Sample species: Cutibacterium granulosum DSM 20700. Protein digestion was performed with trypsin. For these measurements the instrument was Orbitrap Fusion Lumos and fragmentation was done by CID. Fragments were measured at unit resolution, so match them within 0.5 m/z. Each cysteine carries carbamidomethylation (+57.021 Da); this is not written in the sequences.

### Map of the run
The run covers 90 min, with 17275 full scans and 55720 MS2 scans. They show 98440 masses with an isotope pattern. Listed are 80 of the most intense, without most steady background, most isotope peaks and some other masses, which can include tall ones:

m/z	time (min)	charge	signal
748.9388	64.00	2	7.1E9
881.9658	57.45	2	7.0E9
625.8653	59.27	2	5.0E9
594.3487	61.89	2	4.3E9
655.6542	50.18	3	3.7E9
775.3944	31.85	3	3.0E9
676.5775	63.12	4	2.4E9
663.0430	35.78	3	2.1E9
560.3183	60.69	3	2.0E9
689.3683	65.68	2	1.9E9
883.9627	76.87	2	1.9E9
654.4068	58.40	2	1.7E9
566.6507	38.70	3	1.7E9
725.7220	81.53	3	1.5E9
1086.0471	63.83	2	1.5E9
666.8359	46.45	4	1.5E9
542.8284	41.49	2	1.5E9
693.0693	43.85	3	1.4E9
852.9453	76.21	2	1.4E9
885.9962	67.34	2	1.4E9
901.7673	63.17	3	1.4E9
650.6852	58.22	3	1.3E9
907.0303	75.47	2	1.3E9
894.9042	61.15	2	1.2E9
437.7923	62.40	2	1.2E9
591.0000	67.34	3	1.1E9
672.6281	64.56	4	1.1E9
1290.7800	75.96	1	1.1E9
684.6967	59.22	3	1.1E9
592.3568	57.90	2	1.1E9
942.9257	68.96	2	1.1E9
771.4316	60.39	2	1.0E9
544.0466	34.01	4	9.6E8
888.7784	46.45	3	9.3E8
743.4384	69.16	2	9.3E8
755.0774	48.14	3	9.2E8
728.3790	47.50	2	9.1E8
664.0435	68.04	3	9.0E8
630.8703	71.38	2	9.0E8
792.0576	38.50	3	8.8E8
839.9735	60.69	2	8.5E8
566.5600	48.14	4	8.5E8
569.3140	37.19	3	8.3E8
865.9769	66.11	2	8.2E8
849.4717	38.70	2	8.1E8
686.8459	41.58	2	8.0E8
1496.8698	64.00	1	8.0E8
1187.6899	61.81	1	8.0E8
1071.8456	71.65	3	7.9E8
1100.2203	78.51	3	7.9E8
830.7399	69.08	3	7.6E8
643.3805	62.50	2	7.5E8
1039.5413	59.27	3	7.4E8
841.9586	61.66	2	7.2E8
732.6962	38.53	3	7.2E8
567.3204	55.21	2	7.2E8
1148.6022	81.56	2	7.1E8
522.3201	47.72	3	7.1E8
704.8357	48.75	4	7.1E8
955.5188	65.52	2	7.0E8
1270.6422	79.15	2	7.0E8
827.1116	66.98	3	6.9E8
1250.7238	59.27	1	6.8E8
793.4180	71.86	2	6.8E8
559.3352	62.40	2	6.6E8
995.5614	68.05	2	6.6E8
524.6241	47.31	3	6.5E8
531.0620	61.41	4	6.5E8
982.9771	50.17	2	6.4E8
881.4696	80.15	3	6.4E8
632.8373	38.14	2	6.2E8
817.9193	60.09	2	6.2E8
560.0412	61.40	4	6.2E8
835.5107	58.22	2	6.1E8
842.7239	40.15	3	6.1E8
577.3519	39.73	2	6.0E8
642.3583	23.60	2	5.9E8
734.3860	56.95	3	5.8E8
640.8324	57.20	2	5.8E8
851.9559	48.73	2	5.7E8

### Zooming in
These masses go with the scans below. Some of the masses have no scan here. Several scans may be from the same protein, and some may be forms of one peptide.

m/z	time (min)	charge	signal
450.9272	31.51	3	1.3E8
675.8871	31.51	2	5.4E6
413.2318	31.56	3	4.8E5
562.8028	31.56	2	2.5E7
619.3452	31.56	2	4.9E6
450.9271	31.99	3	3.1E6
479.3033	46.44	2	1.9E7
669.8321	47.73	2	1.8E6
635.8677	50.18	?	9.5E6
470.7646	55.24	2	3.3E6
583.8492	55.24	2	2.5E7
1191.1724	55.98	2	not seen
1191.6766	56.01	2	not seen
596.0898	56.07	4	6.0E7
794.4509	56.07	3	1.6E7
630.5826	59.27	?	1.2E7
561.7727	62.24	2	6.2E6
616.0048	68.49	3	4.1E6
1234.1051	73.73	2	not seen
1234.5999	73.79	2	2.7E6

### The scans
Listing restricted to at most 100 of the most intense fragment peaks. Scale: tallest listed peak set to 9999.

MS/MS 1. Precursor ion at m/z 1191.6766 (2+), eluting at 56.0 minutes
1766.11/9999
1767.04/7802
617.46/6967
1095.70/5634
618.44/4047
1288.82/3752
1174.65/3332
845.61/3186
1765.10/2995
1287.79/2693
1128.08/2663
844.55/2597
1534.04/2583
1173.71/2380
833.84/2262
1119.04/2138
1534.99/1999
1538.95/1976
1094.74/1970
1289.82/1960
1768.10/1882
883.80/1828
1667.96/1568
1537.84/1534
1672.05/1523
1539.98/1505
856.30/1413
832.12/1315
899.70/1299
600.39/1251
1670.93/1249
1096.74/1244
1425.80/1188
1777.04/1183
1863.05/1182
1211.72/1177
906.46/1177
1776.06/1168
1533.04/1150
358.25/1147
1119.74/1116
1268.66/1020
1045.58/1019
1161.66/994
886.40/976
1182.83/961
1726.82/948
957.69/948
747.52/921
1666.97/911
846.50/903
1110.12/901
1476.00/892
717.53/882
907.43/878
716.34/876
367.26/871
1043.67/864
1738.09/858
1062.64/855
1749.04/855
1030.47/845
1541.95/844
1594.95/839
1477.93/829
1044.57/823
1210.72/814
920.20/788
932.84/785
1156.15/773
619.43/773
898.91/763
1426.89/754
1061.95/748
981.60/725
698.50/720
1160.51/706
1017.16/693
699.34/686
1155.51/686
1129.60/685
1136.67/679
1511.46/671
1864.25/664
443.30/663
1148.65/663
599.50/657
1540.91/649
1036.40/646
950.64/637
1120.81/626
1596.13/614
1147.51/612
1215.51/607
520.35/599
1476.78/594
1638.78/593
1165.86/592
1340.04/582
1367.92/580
Ion assignments: 520.35 [y4] | 617.46 [y5] | 844.55 [y8] | 957.69 [y9] | 1094.74 [y10] | 1476.00 [y13] | 906.46 [b9] | 1043.67 [b10] | 1287.79 [b12] | 1537.84 [b14] | 1594.95 [b15] | 1765.10 [b17] | 599.50 [y5-H2O] | 600.39 [y5-NH3] | 698.50 [y6-H2O] | 367.26 [b4-H2O] | 907.43 [b9 isotope] | 1596.13 [b15 isotope]
Peptide: VTALLLTHGHEDHIGAVPFLLK as its M+1 isotope, 99%
Protein: Ribonuclease J (rnj, U1EUU8)

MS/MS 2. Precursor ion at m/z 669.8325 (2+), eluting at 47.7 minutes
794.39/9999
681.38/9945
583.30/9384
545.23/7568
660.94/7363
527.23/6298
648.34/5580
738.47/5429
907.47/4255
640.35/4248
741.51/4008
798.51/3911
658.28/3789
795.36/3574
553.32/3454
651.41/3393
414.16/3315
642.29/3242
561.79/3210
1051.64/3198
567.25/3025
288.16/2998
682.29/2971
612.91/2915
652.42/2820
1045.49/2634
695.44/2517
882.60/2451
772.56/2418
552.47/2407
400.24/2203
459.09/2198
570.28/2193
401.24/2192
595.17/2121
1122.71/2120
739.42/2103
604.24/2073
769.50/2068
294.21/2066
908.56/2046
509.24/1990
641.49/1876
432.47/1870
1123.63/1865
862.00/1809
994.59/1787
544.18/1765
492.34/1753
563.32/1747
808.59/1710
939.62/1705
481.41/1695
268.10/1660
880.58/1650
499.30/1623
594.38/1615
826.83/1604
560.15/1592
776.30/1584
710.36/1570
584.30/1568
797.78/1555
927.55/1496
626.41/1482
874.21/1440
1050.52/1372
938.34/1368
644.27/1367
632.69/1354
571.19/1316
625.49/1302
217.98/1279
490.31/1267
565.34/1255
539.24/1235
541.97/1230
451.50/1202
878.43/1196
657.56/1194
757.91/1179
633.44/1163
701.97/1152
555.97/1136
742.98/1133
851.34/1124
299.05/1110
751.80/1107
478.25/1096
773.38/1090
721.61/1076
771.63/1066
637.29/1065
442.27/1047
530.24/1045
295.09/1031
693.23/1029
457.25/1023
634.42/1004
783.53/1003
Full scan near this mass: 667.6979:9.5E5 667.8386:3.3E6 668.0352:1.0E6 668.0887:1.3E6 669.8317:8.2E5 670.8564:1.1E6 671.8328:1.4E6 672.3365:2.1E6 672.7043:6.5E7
Ion assignments: 294.21 [y2] | 567.25 [y5] | 681.38 [y6] | 794.39 [y7] | 907.47 [y8] | 994.59 [y9] | 1051.64 [y10] | 1122.71 [y11] | 561.79 [y11 2+] | 288.16 [b3] | 545.23 [b6] | 658.28 [b7] | 1045.49 [b11] | 414.16 [b5-H2O] | 527.23 [b6-H2O] | 640.35 [b7-H2O] | 660.94 [precursor-H2O 2+] | 641.49 [b7-H2O isotope] | 682.29 [y6 isotope] | 795.36 [y7 isotope] | 908.56 [y8 isotope] | 1123.63 [y11 isotope]
Peptide: TDAGSILNTGDFK, 99%
Protein: Ribonuclease J (rnj, U1EUU8)

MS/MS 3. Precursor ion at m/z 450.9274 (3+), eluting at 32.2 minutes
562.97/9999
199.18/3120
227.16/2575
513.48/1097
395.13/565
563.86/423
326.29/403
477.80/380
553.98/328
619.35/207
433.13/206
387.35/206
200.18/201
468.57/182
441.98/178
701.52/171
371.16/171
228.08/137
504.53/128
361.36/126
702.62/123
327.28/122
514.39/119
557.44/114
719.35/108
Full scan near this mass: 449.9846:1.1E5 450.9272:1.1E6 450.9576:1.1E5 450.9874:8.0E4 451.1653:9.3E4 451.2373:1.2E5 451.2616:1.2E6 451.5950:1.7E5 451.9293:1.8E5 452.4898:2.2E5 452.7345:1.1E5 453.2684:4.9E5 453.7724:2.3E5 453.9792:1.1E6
Ion assignments: 477.80 [y8 2+] | 513.48 [y9 2+] | 562.97 [y10 2+] | 619.35 [y11 2+] | 227.16 [b2] | 326.29 [b3] | 553.98 [y10-H2O 2+] | 199.18 [a2]
Peptide: LIVATFASHVHR, 90%
Protein: Ribonuclease J (rnj, U1EUU8)

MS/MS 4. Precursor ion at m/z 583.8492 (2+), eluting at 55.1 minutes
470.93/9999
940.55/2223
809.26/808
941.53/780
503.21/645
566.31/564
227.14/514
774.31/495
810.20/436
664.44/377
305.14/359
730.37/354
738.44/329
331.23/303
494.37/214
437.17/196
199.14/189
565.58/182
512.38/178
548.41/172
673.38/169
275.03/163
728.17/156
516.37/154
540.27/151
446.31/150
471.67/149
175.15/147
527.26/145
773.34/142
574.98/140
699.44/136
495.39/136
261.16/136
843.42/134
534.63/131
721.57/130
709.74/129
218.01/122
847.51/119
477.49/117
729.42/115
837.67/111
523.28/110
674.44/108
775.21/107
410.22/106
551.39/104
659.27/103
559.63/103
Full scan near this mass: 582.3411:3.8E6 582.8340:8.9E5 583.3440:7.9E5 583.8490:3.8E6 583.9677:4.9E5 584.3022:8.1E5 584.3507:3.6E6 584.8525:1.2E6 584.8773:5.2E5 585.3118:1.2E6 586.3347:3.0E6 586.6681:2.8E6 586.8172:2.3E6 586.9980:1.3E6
Ion assignments: 331.23 [y3] | 503.21 [y5] | 730.37 [y8] | 940.55 [y10] | 470.93 [y10 2+] | 227.14 [b2] | 494.37 [b5] | 664.44 [b7] | 941.53 [y10 isotope]
Peptide: IIPLGGLGDVGR, 99%
Protein: Ribonuclease J (rnj, U1EUU8)

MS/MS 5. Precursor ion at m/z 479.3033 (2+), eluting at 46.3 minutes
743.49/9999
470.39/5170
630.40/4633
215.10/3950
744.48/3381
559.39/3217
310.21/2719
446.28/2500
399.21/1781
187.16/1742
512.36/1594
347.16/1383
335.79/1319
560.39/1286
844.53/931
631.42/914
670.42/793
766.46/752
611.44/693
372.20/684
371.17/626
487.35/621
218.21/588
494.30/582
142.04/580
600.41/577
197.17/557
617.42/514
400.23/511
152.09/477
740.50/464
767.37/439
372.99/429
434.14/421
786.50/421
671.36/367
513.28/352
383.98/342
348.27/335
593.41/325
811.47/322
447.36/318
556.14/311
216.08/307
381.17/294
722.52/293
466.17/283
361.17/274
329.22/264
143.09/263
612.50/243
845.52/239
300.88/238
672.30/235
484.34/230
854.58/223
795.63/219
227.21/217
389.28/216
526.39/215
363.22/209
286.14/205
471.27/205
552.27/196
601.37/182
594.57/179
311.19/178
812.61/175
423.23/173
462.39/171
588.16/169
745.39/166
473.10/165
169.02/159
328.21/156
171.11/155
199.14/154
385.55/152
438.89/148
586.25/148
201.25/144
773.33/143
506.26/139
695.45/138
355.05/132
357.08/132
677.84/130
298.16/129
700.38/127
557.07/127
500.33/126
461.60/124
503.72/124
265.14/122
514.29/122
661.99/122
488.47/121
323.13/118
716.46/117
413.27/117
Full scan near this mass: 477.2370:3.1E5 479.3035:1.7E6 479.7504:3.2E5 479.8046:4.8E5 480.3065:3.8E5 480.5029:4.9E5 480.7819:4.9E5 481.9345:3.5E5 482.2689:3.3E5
Ion assignments: 218.21 [y2] | 347.16 [y3] | 446.28 [y4] | 559.39 [y5] | 630.40 [y6] | 743.49 [y7] | 844.53 [y8] | 215.10 [b2] | 399.21 [b4] | 512.36 [b5] | 611.44 [b6] | 740.50 [b7] | 811.47 [b8] | 329.22 [y3-H2O] | 197.17 [b2-H2O] | 310.21 [b3-H2O] | 494.30 [b5-H2O] | 593.41 [b6-H2O] | 722.52 [b7-H2O] | 187.16 [a2] | 484.34 [a5] | 470.39 [precursor-H2O 2+] | 400.23 [b4 isotope] | 447.36 [y4 isotope] | 513.28 [b5 isotope] | 560.39 [y5 isotope] | 612.50 [b6 isotope] | 631.42 [y6 isotope] | 744.48 [y7 isotope] | 812.61 [b8 isotope] | 845.52 [y8 isotope]
Peptide: LTLALVEAK, 99%
Protein: Ribonuclease J (rnj, U1EUU8)

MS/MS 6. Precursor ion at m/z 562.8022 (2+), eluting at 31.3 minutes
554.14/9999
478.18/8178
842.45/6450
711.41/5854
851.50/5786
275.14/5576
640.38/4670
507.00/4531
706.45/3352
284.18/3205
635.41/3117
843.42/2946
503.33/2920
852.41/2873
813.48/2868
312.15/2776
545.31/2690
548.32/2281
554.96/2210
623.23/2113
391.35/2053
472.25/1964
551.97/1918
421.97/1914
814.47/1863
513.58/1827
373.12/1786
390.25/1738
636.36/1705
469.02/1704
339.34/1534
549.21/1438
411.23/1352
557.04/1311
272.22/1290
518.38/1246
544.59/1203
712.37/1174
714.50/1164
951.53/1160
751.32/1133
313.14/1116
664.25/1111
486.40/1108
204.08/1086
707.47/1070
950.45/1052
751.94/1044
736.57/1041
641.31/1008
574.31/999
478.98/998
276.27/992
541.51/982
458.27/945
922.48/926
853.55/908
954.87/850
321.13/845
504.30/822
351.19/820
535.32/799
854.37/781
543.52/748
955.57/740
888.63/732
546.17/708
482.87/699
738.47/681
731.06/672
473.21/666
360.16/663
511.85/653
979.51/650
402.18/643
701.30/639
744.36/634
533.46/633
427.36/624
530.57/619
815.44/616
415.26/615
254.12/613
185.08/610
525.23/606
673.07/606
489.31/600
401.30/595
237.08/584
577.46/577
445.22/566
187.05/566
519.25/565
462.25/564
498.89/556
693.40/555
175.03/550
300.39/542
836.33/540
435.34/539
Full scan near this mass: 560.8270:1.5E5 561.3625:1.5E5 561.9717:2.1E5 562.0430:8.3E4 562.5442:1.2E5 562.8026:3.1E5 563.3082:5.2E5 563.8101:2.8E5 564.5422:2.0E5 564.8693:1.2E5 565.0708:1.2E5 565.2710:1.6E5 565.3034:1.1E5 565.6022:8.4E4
Ion assignments: 175.03 [y1] | 312.15 [y2] | 411.23 [y3] | 548.32 [y4] | 635.41 [y5] | 706.45 [y6] | 427.36 [y7 2+] | 478.18 [y8 2+] | 272.22 [b3] | 577.46 [b6] | 714.50 [b7] | 813.48 [b8] | 950.45 [b9] | 254.12 [b3-H2O] | 401.30 [b4-H2O] | 472.25 [b5-H2O] | 391.35 [a4] | 554.14 [precursor-H2O 2+] | 473.21 [b5-H2O isotope] | 636.36 [y5 isotope] | 707.47 [y6 isotope] | 814.47 [b8 isotope]
Peptide: VATFASHVHR, 99%
Protein: Ribonuclease J (rnj, U1EUU8)

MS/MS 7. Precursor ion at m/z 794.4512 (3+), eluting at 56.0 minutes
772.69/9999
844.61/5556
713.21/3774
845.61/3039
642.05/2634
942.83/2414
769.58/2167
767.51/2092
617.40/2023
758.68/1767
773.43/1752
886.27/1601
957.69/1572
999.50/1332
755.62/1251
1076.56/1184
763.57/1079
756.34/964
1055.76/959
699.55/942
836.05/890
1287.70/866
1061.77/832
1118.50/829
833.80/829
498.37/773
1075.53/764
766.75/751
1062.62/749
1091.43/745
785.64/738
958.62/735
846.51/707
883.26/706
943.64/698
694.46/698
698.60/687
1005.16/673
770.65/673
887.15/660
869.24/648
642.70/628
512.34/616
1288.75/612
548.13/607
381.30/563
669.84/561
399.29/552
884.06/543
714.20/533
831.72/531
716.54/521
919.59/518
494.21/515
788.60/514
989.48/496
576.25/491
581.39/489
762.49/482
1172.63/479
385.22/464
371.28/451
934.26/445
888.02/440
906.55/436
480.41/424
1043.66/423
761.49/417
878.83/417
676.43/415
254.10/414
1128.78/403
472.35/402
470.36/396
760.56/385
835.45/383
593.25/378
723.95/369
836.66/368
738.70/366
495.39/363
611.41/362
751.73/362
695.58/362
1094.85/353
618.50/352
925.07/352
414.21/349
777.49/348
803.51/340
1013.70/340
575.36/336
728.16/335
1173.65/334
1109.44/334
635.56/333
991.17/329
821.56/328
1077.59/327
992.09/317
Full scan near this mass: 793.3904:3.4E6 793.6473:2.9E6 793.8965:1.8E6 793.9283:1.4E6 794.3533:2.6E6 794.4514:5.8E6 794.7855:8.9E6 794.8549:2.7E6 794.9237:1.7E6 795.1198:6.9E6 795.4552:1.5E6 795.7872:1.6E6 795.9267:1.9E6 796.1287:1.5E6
Ion assignments: 617.40 [y5] | 716.54 [y6] | 844.61 [y8] | 957.69 [y9] | 1094.85 [y10] | 886.27 [y16 2+] | 942.83 [y17 2+] | 999.50 [y18 2+] | 1055.76 [y19 2+] | 385.22 [b4] | 498.37 [b5] | 611.41 [b6] | 906.55 [b9] | 1043.66 [b10] | 1172.63 [b11] | 1287.70 [b12] | 713.21 [b13 2+] | 833.80 [b16 2+] | 1061.77 [b20 2+] | 1118.50 [b21 2+] | 699.55 [y6-NH3] | 1076.56 [y10-H2O] | 755.62 [y21-H2O 3+] | 769.58 [b14 2+ or y7-H2O] | 618.50 [y5 isotope] | 845.61 [y8 isotope] | 958.62 [y9 isotope] | 1077.59 [y10-H2O isotope] | 1173.65 [b11 isotope] | 1288.75 [b12 isotope]
Peptide: VTALLLTHGHEDHIGAVPFLLK, 99%
Protein: Ribonuclease J (rnj, U1EUU8)

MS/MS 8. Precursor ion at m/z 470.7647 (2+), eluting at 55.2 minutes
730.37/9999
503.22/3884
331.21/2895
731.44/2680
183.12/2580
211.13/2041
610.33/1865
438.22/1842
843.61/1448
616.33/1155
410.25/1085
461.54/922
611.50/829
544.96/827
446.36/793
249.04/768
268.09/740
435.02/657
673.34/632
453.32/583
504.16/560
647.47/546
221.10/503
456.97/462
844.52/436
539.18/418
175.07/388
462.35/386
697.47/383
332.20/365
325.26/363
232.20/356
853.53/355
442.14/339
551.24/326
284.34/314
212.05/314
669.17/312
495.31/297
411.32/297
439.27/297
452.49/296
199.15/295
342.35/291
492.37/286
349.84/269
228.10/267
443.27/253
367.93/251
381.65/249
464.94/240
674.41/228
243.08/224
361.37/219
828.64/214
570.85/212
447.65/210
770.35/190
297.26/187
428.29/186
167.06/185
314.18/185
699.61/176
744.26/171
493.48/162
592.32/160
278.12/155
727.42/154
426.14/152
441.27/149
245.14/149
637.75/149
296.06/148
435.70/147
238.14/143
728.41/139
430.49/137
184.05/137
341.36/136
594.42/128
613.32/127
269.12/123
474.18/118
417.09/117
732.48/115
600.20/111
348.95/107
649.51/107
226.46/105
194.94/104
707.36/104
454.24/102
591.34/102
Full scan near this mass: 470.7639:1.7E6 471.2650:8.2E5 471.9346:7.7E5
Against scan 4, the neutral mass is about 226.17 Da lighter. The two peak together, so the shorter may have broken off the longer in the ion source. Shared peaks include that scan's y3, y5 and y8. Shifted by that mass: scan 4's b5 to 268.09 (b3 here), b7 to 438.22 (b5 here).
Ion assignments: 175.07 [y1] | 232.20 [y2] | 331.21 [y3] | 446.36 [y4] | 503.22 [y5] | 616.33 [y6] | 673.34 [y7] | 730.37 [y8] | 843.61 [y9] | 211.13 [b2] | 268.09 [b3] | 325.26 [b4] | 438.22 [b5] | 495.31 [b6] | 610.33 [b7] | 183.12 [a2] | 410.25 [a5] | 461.54 [precursor-H2O 2+] | 439.27 [b5 isotope] | 504.16 [y5 isotope] | 611.50 [b7 isotope] | 674.41 [y7 isotope] | 731.44 [y8 isotope] | 844.52 [y9 isotope]
Peptide: PLGGLGDVGR, 99%
Protein: Ribonuclease J (rnj, U1EUU8)

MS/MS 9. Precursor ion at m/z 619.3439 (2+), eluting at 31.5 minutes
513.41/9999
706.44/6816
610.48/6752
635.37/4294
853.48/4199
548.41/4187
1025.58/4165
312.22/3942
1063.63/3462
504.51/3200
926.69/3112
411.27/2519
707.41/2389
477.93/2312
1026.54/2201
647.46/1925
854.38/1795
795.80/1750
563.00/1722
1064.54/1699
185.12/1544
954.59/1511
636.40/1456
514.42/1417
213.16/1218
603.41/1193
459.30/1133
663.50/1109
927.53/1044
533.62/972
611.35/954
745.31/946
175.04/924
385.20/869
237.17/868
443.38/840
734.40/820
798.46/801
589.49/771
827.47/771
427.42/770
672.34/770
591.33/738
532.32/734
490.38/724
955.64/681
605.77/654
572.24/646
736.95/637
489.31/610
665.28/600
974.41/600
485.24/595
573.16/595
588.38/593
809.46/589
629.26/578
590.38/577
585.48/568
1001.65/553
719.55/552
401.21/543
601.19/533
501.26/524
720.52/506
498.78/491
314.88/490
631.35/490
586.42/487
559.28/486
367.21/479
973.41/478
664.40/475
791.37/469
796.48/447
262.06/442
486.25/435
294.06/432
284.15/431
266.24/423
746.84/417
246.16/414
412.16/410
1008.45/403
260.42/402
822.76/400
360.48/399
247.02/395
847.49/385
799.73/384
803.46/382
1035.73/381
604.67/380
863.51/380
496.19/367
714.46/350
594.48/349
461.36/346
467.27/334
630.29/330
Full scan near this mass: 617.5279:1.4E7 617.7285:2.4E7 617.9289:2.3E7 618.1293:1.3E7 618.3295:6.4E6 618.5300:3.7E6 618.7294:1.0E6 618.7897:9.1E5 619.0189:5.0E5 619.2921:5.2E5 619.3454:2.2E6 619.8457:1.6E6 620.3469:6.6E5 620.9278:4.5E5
Relative to scan 6, this peptide measures about 113.08 Da heavier. The two peak together, so the shorter may have broken off the longer in the ion source. The peaks in common include scan 6's y1, y2, y3, y4, y5, y6 and y8 2+. Shifted by that mass: scan 6's b3 to 385.20 (b4 here), b7 to 827.47 (b8 here), b8 to 926.69 (b9 here), b9 to 1063.63 (b10 here).
Ion assignments: 175.04 [y1] | 312.22 [y2] | 411.27 [y3] | 548.41 [y4] | 635.37 [y5] | 706.44 [y6] | 853.48 [y7] | 954.59 [y8] | 477.93 [y8 2+] | 1025.58 [y9] | 513.41 [y9 2+] | 563.00 [y10 2+] | 213.16 [b2] | 385.20 [b4] | 532.32 [b5] | 603.41 [b6] | 827.47 [b8] | 926.69 [b9] | 1063.63 [b10] | 266.24 [b3-H2O] | 367.21 [b4-H2O] | 585.48 [b6-H2O] | 672.34 [b7-H2O] | 809.46 [b8-H2O] | 185.12 [a2] | 610.48 [precursor-H2O 2+] | 412.16 [y3 isotope] | 636.40 [y5 isotope] | 707.41 [y6 isotope] | 854.38 [y7 isotope] | 927.53 [b9 isotope] | 955.64 [y8 isotope] | 1026.54 [y9 isotope] | 1064.54 [b10 isotope]
Peptide: IVATFASHVHR, 99%
Protein: Ribonuclease J (rnj, U1EUU8)

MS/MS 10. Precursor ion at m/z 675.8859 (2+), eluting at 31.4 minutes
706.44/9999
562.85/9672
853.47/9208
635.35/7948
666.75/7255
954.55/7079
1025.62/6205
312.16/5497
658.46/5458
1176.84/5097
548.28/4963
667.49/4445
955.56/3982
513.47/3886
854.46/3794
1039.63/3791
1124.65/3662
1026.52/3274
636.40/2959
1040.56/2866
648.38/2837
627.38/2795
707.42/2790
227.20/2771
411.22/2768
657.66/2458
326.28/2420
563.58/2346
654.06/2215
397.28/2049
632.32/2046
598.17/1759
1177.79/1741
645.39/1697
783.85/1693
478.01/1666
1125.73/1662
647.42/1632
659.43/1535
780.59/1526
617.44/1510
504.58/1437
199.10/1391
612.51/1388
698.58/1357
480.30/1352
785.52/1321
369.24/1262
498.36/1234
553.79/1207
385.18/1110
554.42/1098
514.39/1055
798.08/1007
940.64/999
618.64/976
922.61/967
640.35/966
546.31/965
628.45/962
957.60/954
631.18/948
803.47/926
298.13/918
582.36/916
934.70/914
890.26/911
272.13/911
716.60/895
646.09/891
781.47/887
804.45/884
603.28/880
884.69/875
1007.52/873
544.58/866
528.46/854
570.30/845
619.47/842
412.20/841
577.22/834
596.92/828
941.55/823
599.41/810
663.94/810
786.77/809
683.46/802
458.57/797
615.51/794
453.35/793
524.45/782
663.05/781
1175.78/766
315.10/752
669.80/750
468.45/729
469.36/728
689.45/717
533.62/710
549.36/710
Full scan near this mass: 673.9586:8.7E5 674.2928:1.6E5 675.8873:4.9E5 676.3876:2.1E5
Same neutral mass as scan 3, at another charge. Recurring here: scan 3's b2, b3, y8 2+, y9 2+ and y10 2+.
Ion assignments: 312.16 [y2] | 411.22 [y3] | 548.28 [y4] | 635.35 [y5] | 706.44 [y6] | 853.47 [y7] | 954.55 [y8] | 478.01 [y8 2+] | 1025.62 [y9] | 513.47 [y9 2+] | 1124.65 [y10] | 562.85 [y10 2+] | 227.20 [b2] | 326.28 [b3] | 397.28 [b4] | 498.36 [b5] | 645.39 [b6] | 803.47 [b8] | 940.64 [b9] | 1039.63 [b10] | 689.45 [y6-NH3] | 1007.52 [y9-H2O] | 480.30 [b5-H2O] | 627.38 [b6-H2O] | 785.52 [b8-H2O] | 922.61 [b9-H2O] | 369.24 [a4] | 617.44 [a6 or y5-H2O] | 666.75 [precursor-H2O 2+] | 412.20 [y3 isotope] | 549.36 [y4 isotope] | 628.45 [b6-H2O isotope] | 636.40 [y5 isotope] | 707.42 [y6 isotope] | 854.46 [y7 isotope] | 955.56 [y8 isotope] | 1026.52 [y9 isotope] | 1040.56 [b10 isotope] | 1125.73 [y10 isotope]
Peptide: LIVATFASHVHR, 99%
Protein: Ribonuclease J (rnj, U1EUU8)

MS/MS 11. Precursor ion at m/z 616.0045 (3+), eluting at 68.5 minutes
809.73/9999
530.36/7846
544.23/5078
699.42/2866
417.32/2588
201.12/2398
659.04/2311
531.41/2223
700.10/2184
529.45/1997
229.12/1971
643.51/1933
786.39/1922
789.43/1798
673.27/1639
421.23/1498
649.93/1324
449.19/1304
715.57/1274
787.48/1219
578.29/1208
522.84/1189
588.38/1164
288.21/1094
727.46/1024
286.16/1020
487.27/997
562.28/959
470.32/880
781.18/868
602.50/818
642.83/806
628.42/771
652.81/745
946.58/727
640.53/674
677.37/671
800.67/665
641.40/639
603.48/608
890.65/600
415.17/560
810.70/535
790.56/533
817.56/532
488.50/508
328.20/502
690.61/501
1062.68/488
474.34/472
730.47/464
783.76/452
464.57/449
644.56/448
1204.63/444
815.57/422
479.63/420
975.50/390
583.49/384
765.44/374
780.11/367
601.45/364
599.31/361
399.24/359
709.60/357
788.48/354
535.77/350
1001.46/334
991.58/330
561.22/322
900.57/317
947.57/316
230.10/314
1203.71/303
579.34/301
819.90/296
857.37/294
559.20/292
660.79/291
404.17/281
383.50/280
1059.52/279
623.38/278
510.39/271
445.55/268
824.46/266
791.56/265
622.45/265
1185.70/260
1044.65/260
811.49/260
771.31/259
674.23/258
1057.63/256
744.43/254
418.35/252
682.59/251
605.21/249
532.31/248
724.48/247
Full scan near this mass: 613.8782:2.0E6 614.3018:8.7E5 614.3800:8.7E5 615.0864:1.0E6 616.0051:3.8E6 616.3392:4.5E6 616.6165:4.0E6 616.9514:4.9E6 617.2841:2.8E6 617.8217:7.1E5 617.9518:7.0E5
Ion assignments: 288.21 [y2] | 417.32 [y3] | 530.36 [y4] | 643.51 [y5] | 730.47 [y6] | 1057.63 [y9] | 529.45 [y9 2+] | 642.83 [y11 2+] | 699.42 [y12 2+] | 781.18 [y13 2+] | 809.73 [y14 2+] | 229.12 [b2] | 286.16 [b3] | 449.19 [b4] | 562.28 [b5] | 789.43 [b7] | 1001.46 [b9] | 1203.71 [b11] | 602.50 [b11 2+] | 659.04 [b12 2+] | 715.57 [b13 2+] | 399.24 [y3-H2O] | 544.23 [b5-H2O] | 673.27 [b6-NH3] | 649.93 [b12-H2O 2+] | 201.12 [a2] | 421.23 [a4] | 418.35 [y3 isotope] | 531.41 [y4 isotope] | 644.56 [y5 isotope] | 674.23 [b6-NH3 isotope] | 790.56 [b7 isotope]
Peptide: DLGYLKVPDDSLIELR, 99%
Protein: Ribonuclease J (rnj, U1EUU8)

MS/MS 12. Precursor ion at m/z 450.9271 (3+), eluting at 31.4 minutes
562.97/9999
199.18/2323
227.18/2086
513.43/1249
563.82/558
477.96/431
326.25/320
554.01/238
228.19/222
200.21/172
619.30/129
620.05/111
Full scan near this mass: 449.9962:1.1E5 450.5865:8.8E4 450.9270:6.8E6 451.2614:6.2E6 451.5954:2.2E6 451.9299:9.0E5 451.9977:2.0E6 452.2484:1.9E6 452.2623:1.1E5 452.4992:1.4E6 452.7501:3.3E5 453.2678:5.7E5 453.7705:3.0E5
Same precursor as scan 3. The peaks in common include scan 3's b2, b3, y8 2+, y9 2+ and y10 2+.
Ion assignments: 477.96 [y8 2+] | 513.43 [y9 2+] | 562.97 [y10 2+] | 227.18 [b2] | 326.25 [b3] | 554.01 [y10-H2O 2+] | 199.18 [a2 or b4 2+]
Peptide: LIVATFASHVHR, 90%
Protein: Ribonuclease J (rnj, U1EUU8)

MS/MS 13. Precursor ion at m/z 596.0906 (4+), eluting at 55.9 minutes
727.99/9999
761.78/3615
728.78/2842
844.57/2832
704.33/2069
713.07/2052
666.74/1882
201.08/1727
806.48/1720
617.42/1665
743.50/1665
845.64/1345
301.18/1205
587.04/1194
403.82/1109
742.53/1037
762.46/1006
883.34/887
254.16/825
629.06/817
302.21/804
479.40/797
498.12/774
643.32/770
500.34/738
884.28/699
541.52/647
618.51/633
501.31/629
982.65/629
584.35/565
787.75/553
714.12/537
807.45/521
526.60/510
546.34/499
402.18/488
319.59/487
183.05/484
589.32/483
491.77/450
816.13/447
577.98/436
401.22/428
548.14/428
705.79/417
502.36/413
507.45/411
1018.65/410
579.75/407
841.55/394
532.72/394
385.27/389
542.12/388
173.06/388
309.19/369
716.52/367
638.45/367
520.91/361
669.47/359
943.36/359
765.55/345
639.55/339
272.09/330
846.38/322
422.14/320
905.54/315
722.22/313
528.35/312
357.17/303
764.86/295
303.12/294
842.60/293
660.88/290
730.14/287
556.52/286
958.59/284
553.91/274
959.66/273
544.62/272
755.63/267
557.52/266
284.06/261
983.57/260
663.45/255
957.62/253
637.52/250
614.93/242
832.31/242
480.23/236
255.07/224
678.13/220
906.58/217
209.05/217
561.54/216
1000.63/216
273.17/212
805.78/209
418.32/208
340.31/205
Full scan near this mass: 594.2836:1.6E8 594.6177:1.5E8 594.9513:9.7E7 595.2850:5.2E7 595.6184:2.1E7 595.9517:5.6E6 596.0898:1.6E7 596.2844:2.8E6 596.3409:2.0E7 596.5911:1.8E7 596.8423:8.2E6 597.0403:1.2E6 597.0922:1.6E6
The same neutral mass as scan 7, at another charge and at about the same time. Shared peaks include that scan's b4, b13 2+, y5, y6, y8 and y9.
Ion assignments: 617.42 [y5] | 716.52 [y6] | 844.57 [y8] | 957.62 [y9] | 629.06 [y17 3+] | 666.74 [y18 3+] | 727.99 [y20 3+] | 761.78 [y21 3+] | 201.08 [b2] | 272.09 [b3] | 385.27 [b4] | 587.04 [b11 2+] | 713.07 [b13 2+] | 883.34 [b17 2+] | 254.16 [b3-H2O] | 618.51 [y5 isotope] | 845.64 [y8 isotope]
Peptide: VTALLLTHGHEDHIGAVPFLLK, 99%
Protein: Ribonuclease J (rnj, U1EUU8)

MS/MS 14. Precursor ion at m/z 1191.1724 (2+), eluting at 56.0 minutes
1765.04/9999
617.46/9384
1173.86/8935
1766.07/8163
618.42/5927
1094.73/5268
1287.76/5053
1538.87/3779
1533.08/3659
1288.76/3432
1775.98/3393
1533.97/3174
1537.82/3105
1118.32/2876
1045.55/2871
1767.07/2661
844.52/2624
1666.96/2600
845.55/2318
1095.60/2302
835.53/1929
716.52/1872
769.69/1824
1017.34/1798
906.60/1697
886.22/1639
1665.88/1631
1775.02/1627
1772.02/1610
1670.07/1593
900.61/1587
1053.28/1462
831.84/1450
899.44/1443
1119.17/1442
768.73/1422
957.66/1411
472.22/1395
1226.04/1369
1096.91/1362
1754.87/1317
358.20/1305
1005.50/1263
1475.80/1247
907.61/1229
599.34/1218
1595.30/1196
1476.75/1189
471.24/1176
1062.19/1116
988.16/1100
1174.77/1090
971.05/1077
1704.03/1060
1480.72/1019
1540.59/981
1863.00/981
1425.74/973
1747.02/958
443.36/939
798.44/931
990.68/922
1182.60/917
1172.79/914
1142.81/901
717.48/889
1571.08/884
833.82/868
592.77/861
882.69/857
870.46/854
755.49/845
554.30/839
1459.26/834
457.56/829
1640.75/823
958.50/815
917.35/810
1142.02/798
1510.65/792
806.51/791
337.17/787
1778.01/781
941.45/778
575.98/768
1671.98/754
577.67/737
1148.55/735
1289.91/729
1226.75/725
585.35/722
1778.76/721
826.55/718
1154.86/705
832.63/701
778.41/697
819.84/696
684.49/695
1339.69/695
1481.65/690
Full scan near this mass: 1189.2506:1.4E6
Same neutral mass as scan 7, in a different charge state and at about the same time. Recurring here: scan 7's b12, b21 2+, y5, y6, y8, y9, y10 and y16 2+.
Ion assignments: 617.46 [y5] | 716.52 [y6] | 844.52 [y8] | 957.66 [y9] | 1094.73 [y10] | 1475.80 [y13] | 1533.08 [y14] | 1670.07 [y15] | 835.53 [y15 2+] | 886.22 [y16 2+] | 906.60 [b9] | 1172.79 [b11] | 1287.76 [b12] | 1537.82 [b14] | 1665.88 [b16] | 1765.04 [b17] | 1118.32 [b21 2+] | 1154.86 [b11-H2O] | 1747.02 [b17-H2O] | 684.49 [a7] | 769.69 [b14 2+ or y7-H2O] | 717.48 [y6 isotope] | 907.61 [b9 isotope] | 958.50 [y9 isotope] | 1095.60 [y10 isotope] | 1288.76 [b12 isotope] | 1476.75 [y13 isotope] | 1533.97 [y14 isotope] | 1766.07 [b17 isotope]
Peptide: VTALLLTHGHEDHIGAVPFLLK, 99%
Protein: Ribonuclease J (rnj, U1EUU8)

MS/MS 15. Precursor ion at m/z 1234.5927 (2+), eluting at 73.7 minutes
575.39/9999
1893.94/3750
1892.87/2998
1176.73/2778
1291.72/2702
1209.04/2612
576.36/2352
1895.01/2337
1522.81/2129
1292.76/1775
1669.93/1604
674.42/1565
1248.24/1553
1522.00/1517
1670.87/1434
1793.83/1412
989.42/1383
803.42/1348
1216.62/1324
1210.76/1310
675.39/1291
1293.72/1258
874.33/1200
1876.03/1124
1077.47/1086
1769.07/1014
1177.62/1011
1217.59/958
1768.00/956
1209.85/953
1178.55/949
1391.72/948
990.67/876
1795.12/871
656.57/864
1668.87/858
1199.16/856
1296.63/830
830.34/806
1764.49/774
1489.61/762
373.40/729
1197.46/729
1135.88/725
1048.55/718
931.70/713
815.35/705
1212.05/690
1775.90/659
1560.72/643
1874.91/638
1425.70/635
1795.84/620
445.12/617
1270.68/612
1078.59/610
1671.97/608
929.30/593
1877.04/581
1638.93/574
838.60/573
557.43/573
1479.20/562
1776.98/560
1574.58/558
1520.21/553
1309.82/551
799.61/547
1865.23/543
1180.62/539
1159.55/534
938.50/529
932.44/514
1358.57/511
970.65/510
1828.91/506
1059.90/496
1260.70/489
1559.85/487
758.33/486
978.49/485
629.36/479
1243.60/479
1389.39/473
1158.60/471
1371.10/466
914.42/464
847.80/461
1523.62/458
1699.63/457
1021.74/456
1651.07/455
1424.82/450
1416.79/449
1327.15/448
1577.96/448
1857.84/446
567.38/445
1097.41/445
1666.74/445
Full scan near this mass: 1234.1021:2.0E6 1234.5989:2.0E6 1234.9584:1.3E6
Ion assignments: 575.39 [y5] | 674.42 [y6] | 803.42 [y7] | 874.33 [y8] | 989.42 [y9] | 1391.72 [y13] | 1522.81 [y14] | 1669.93 [y15] | 799.61 [b8] | 1077.47 [b10] | 1176.73 [b11] | 1291.72 [b12] | 656.57 [y6-H2O] | 567.38 [b6-H2O] | 1158.60 [b11-H2O] | 1876.03 [b18-H2O] | 576.36 [y5 isotope] | 1078.59 [b10 isotope] | 1523.62 [y14 isotope] | 1670.87 [y15 isotope] | 1877.04 [b18-H2O isotope]
Peptide: LGEEGVDVFMVDSTN(+0.98)AEVPGFVR, 95%
Protein: Ribonuclease J (rnj, U1EUU8)

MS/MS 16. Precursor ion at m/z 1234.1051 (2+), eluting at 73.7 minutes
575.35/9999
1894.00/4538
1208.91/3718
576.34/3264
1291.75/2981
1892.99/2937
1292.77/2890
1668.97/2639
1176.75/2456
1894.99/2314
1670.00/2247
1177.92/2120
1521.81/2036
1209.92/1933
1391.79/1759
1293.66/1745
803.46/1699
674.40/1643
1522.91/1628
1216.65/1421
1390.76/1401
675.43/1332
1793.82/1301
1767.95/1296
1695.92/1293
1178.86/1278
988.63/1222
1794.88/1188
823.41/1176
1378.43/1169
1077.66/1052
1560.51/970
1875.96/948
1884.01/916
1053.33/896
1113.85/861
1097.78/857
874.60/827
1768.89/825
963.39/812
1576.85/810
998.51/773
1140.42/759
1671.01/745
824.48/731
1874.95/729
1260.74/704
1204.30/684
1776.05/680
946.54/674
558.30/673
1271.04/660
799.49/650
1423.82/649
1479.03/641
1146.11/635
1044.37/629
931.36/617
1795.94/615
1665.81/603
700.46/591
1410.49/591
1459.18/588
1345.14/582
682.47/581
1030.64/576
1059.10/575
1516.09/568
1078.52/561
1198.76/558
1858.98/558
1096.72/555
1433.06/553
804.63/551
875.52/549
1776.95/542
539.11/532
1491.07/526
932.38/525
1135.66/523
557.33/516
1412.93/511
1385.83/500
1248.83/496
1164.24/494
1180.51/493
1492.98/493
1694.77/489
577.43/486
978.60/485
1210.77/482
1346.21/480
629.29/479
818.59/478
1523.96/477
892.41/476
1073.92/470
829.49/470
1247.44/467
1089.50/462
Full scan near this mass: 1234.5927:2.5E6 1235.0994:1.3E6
Against scan 15, this peptide measures about 0.98 Da lighter. Recurring here: scan 15's b8, b10, y5, y6, y7 and y8.
Ion assignments: 575.35 [y5] | 674.40 [y6] | 803.46 [y7] | 874.60 [y8] | 988.63 [y9] | 1089.50 [y10] | 1390.76 [y13] | 1521.81 [y14] | 1668.97 [y15] | 1767.95 [y16] | 700.46 [b7] | 799.49 [b8] | 946.54 [b9] | 1077.66 [b10] | 1793.82 [b17] | 1892.99 [b18] | 558.30 [y5-NH3] | 682.47 [b7-H2O] | 1576.85 [b15-NH3] | 1874.95 [b18-H2O] | 1875.96 [b18-NH3] | 1176.75 [y11 or b11] | 1291.75 [y12 or b12] | 576.34 [y5 isotope] | 804.63 [y7 isotope] | 875.52 [y8 isotope] | 1078.52 [b10 isotope] | 1522.91 [y14 isotope] | 1670.00 [y15 isotope] | 1768.89 [y16 isotope] | 1794.88 [b17 isotope]
Peptide: LGEEGVDVFMVDSTNAEVPGFVR, 90%
Protein: Ribonuclease J (rnj, U1EUU8)

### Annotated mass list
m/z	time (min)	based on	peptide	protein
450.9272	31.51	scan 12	LIVATFASHVHR	rnj
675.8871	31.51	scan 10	LIVATFASHVHR	rnj
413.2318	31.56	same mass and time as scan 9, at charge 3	IVATFASHVHR	rnj
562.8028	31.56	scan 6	VATFASHVHR	rnj
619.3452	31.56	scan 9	IVATFASHVHR	rnj
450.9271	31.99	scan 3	LIVATFASHVHR	rnj
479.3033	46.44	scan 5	LTLALVEAK	rnj
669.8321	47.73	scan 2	TDAGSILNTGDFK	rnj
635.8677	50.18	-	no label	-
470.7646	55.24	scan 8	PLGGLGDVGR	rnj
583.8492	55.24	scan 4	IIPLGGLGDVGR	rnj
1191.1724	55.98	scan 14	VTALLLTHGHEDHIGAVPFLLK	rnj
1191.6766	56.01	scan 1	VTALLLTHGHEDHIGAVPFLLK as its M+1 isotope	rnj
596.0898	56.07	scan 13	VTALLLTHGHEDHIGAVPFLLK	rnj
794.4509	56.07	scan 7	VTALLLTHGHEDHIGAVPFLLK	rnj
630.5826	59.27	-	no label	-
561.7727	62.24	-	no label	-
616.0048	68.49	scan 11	DLGYLKVPDDSLIELR	rnj
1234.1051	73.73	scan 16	LGEEGVDVFMVDSTNAEVPGFVR	rnj
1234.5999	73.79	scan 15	LGEEGVDVFMVDSTN(+0.98)AEVPGFVR	rnj

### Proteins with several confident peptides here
- Scans 1, 2, 3, 4, 5, 6, 7, 8, 9, 10, 11, 12, 13, 14, 15 and 16: 10 peptides of Ribonuclease J (rnj, U1EUU8). These scans cover residues 36-47, 93-114, 126-134, 181-193, 212-234, 254-265 and 296-311 of its 580 residues.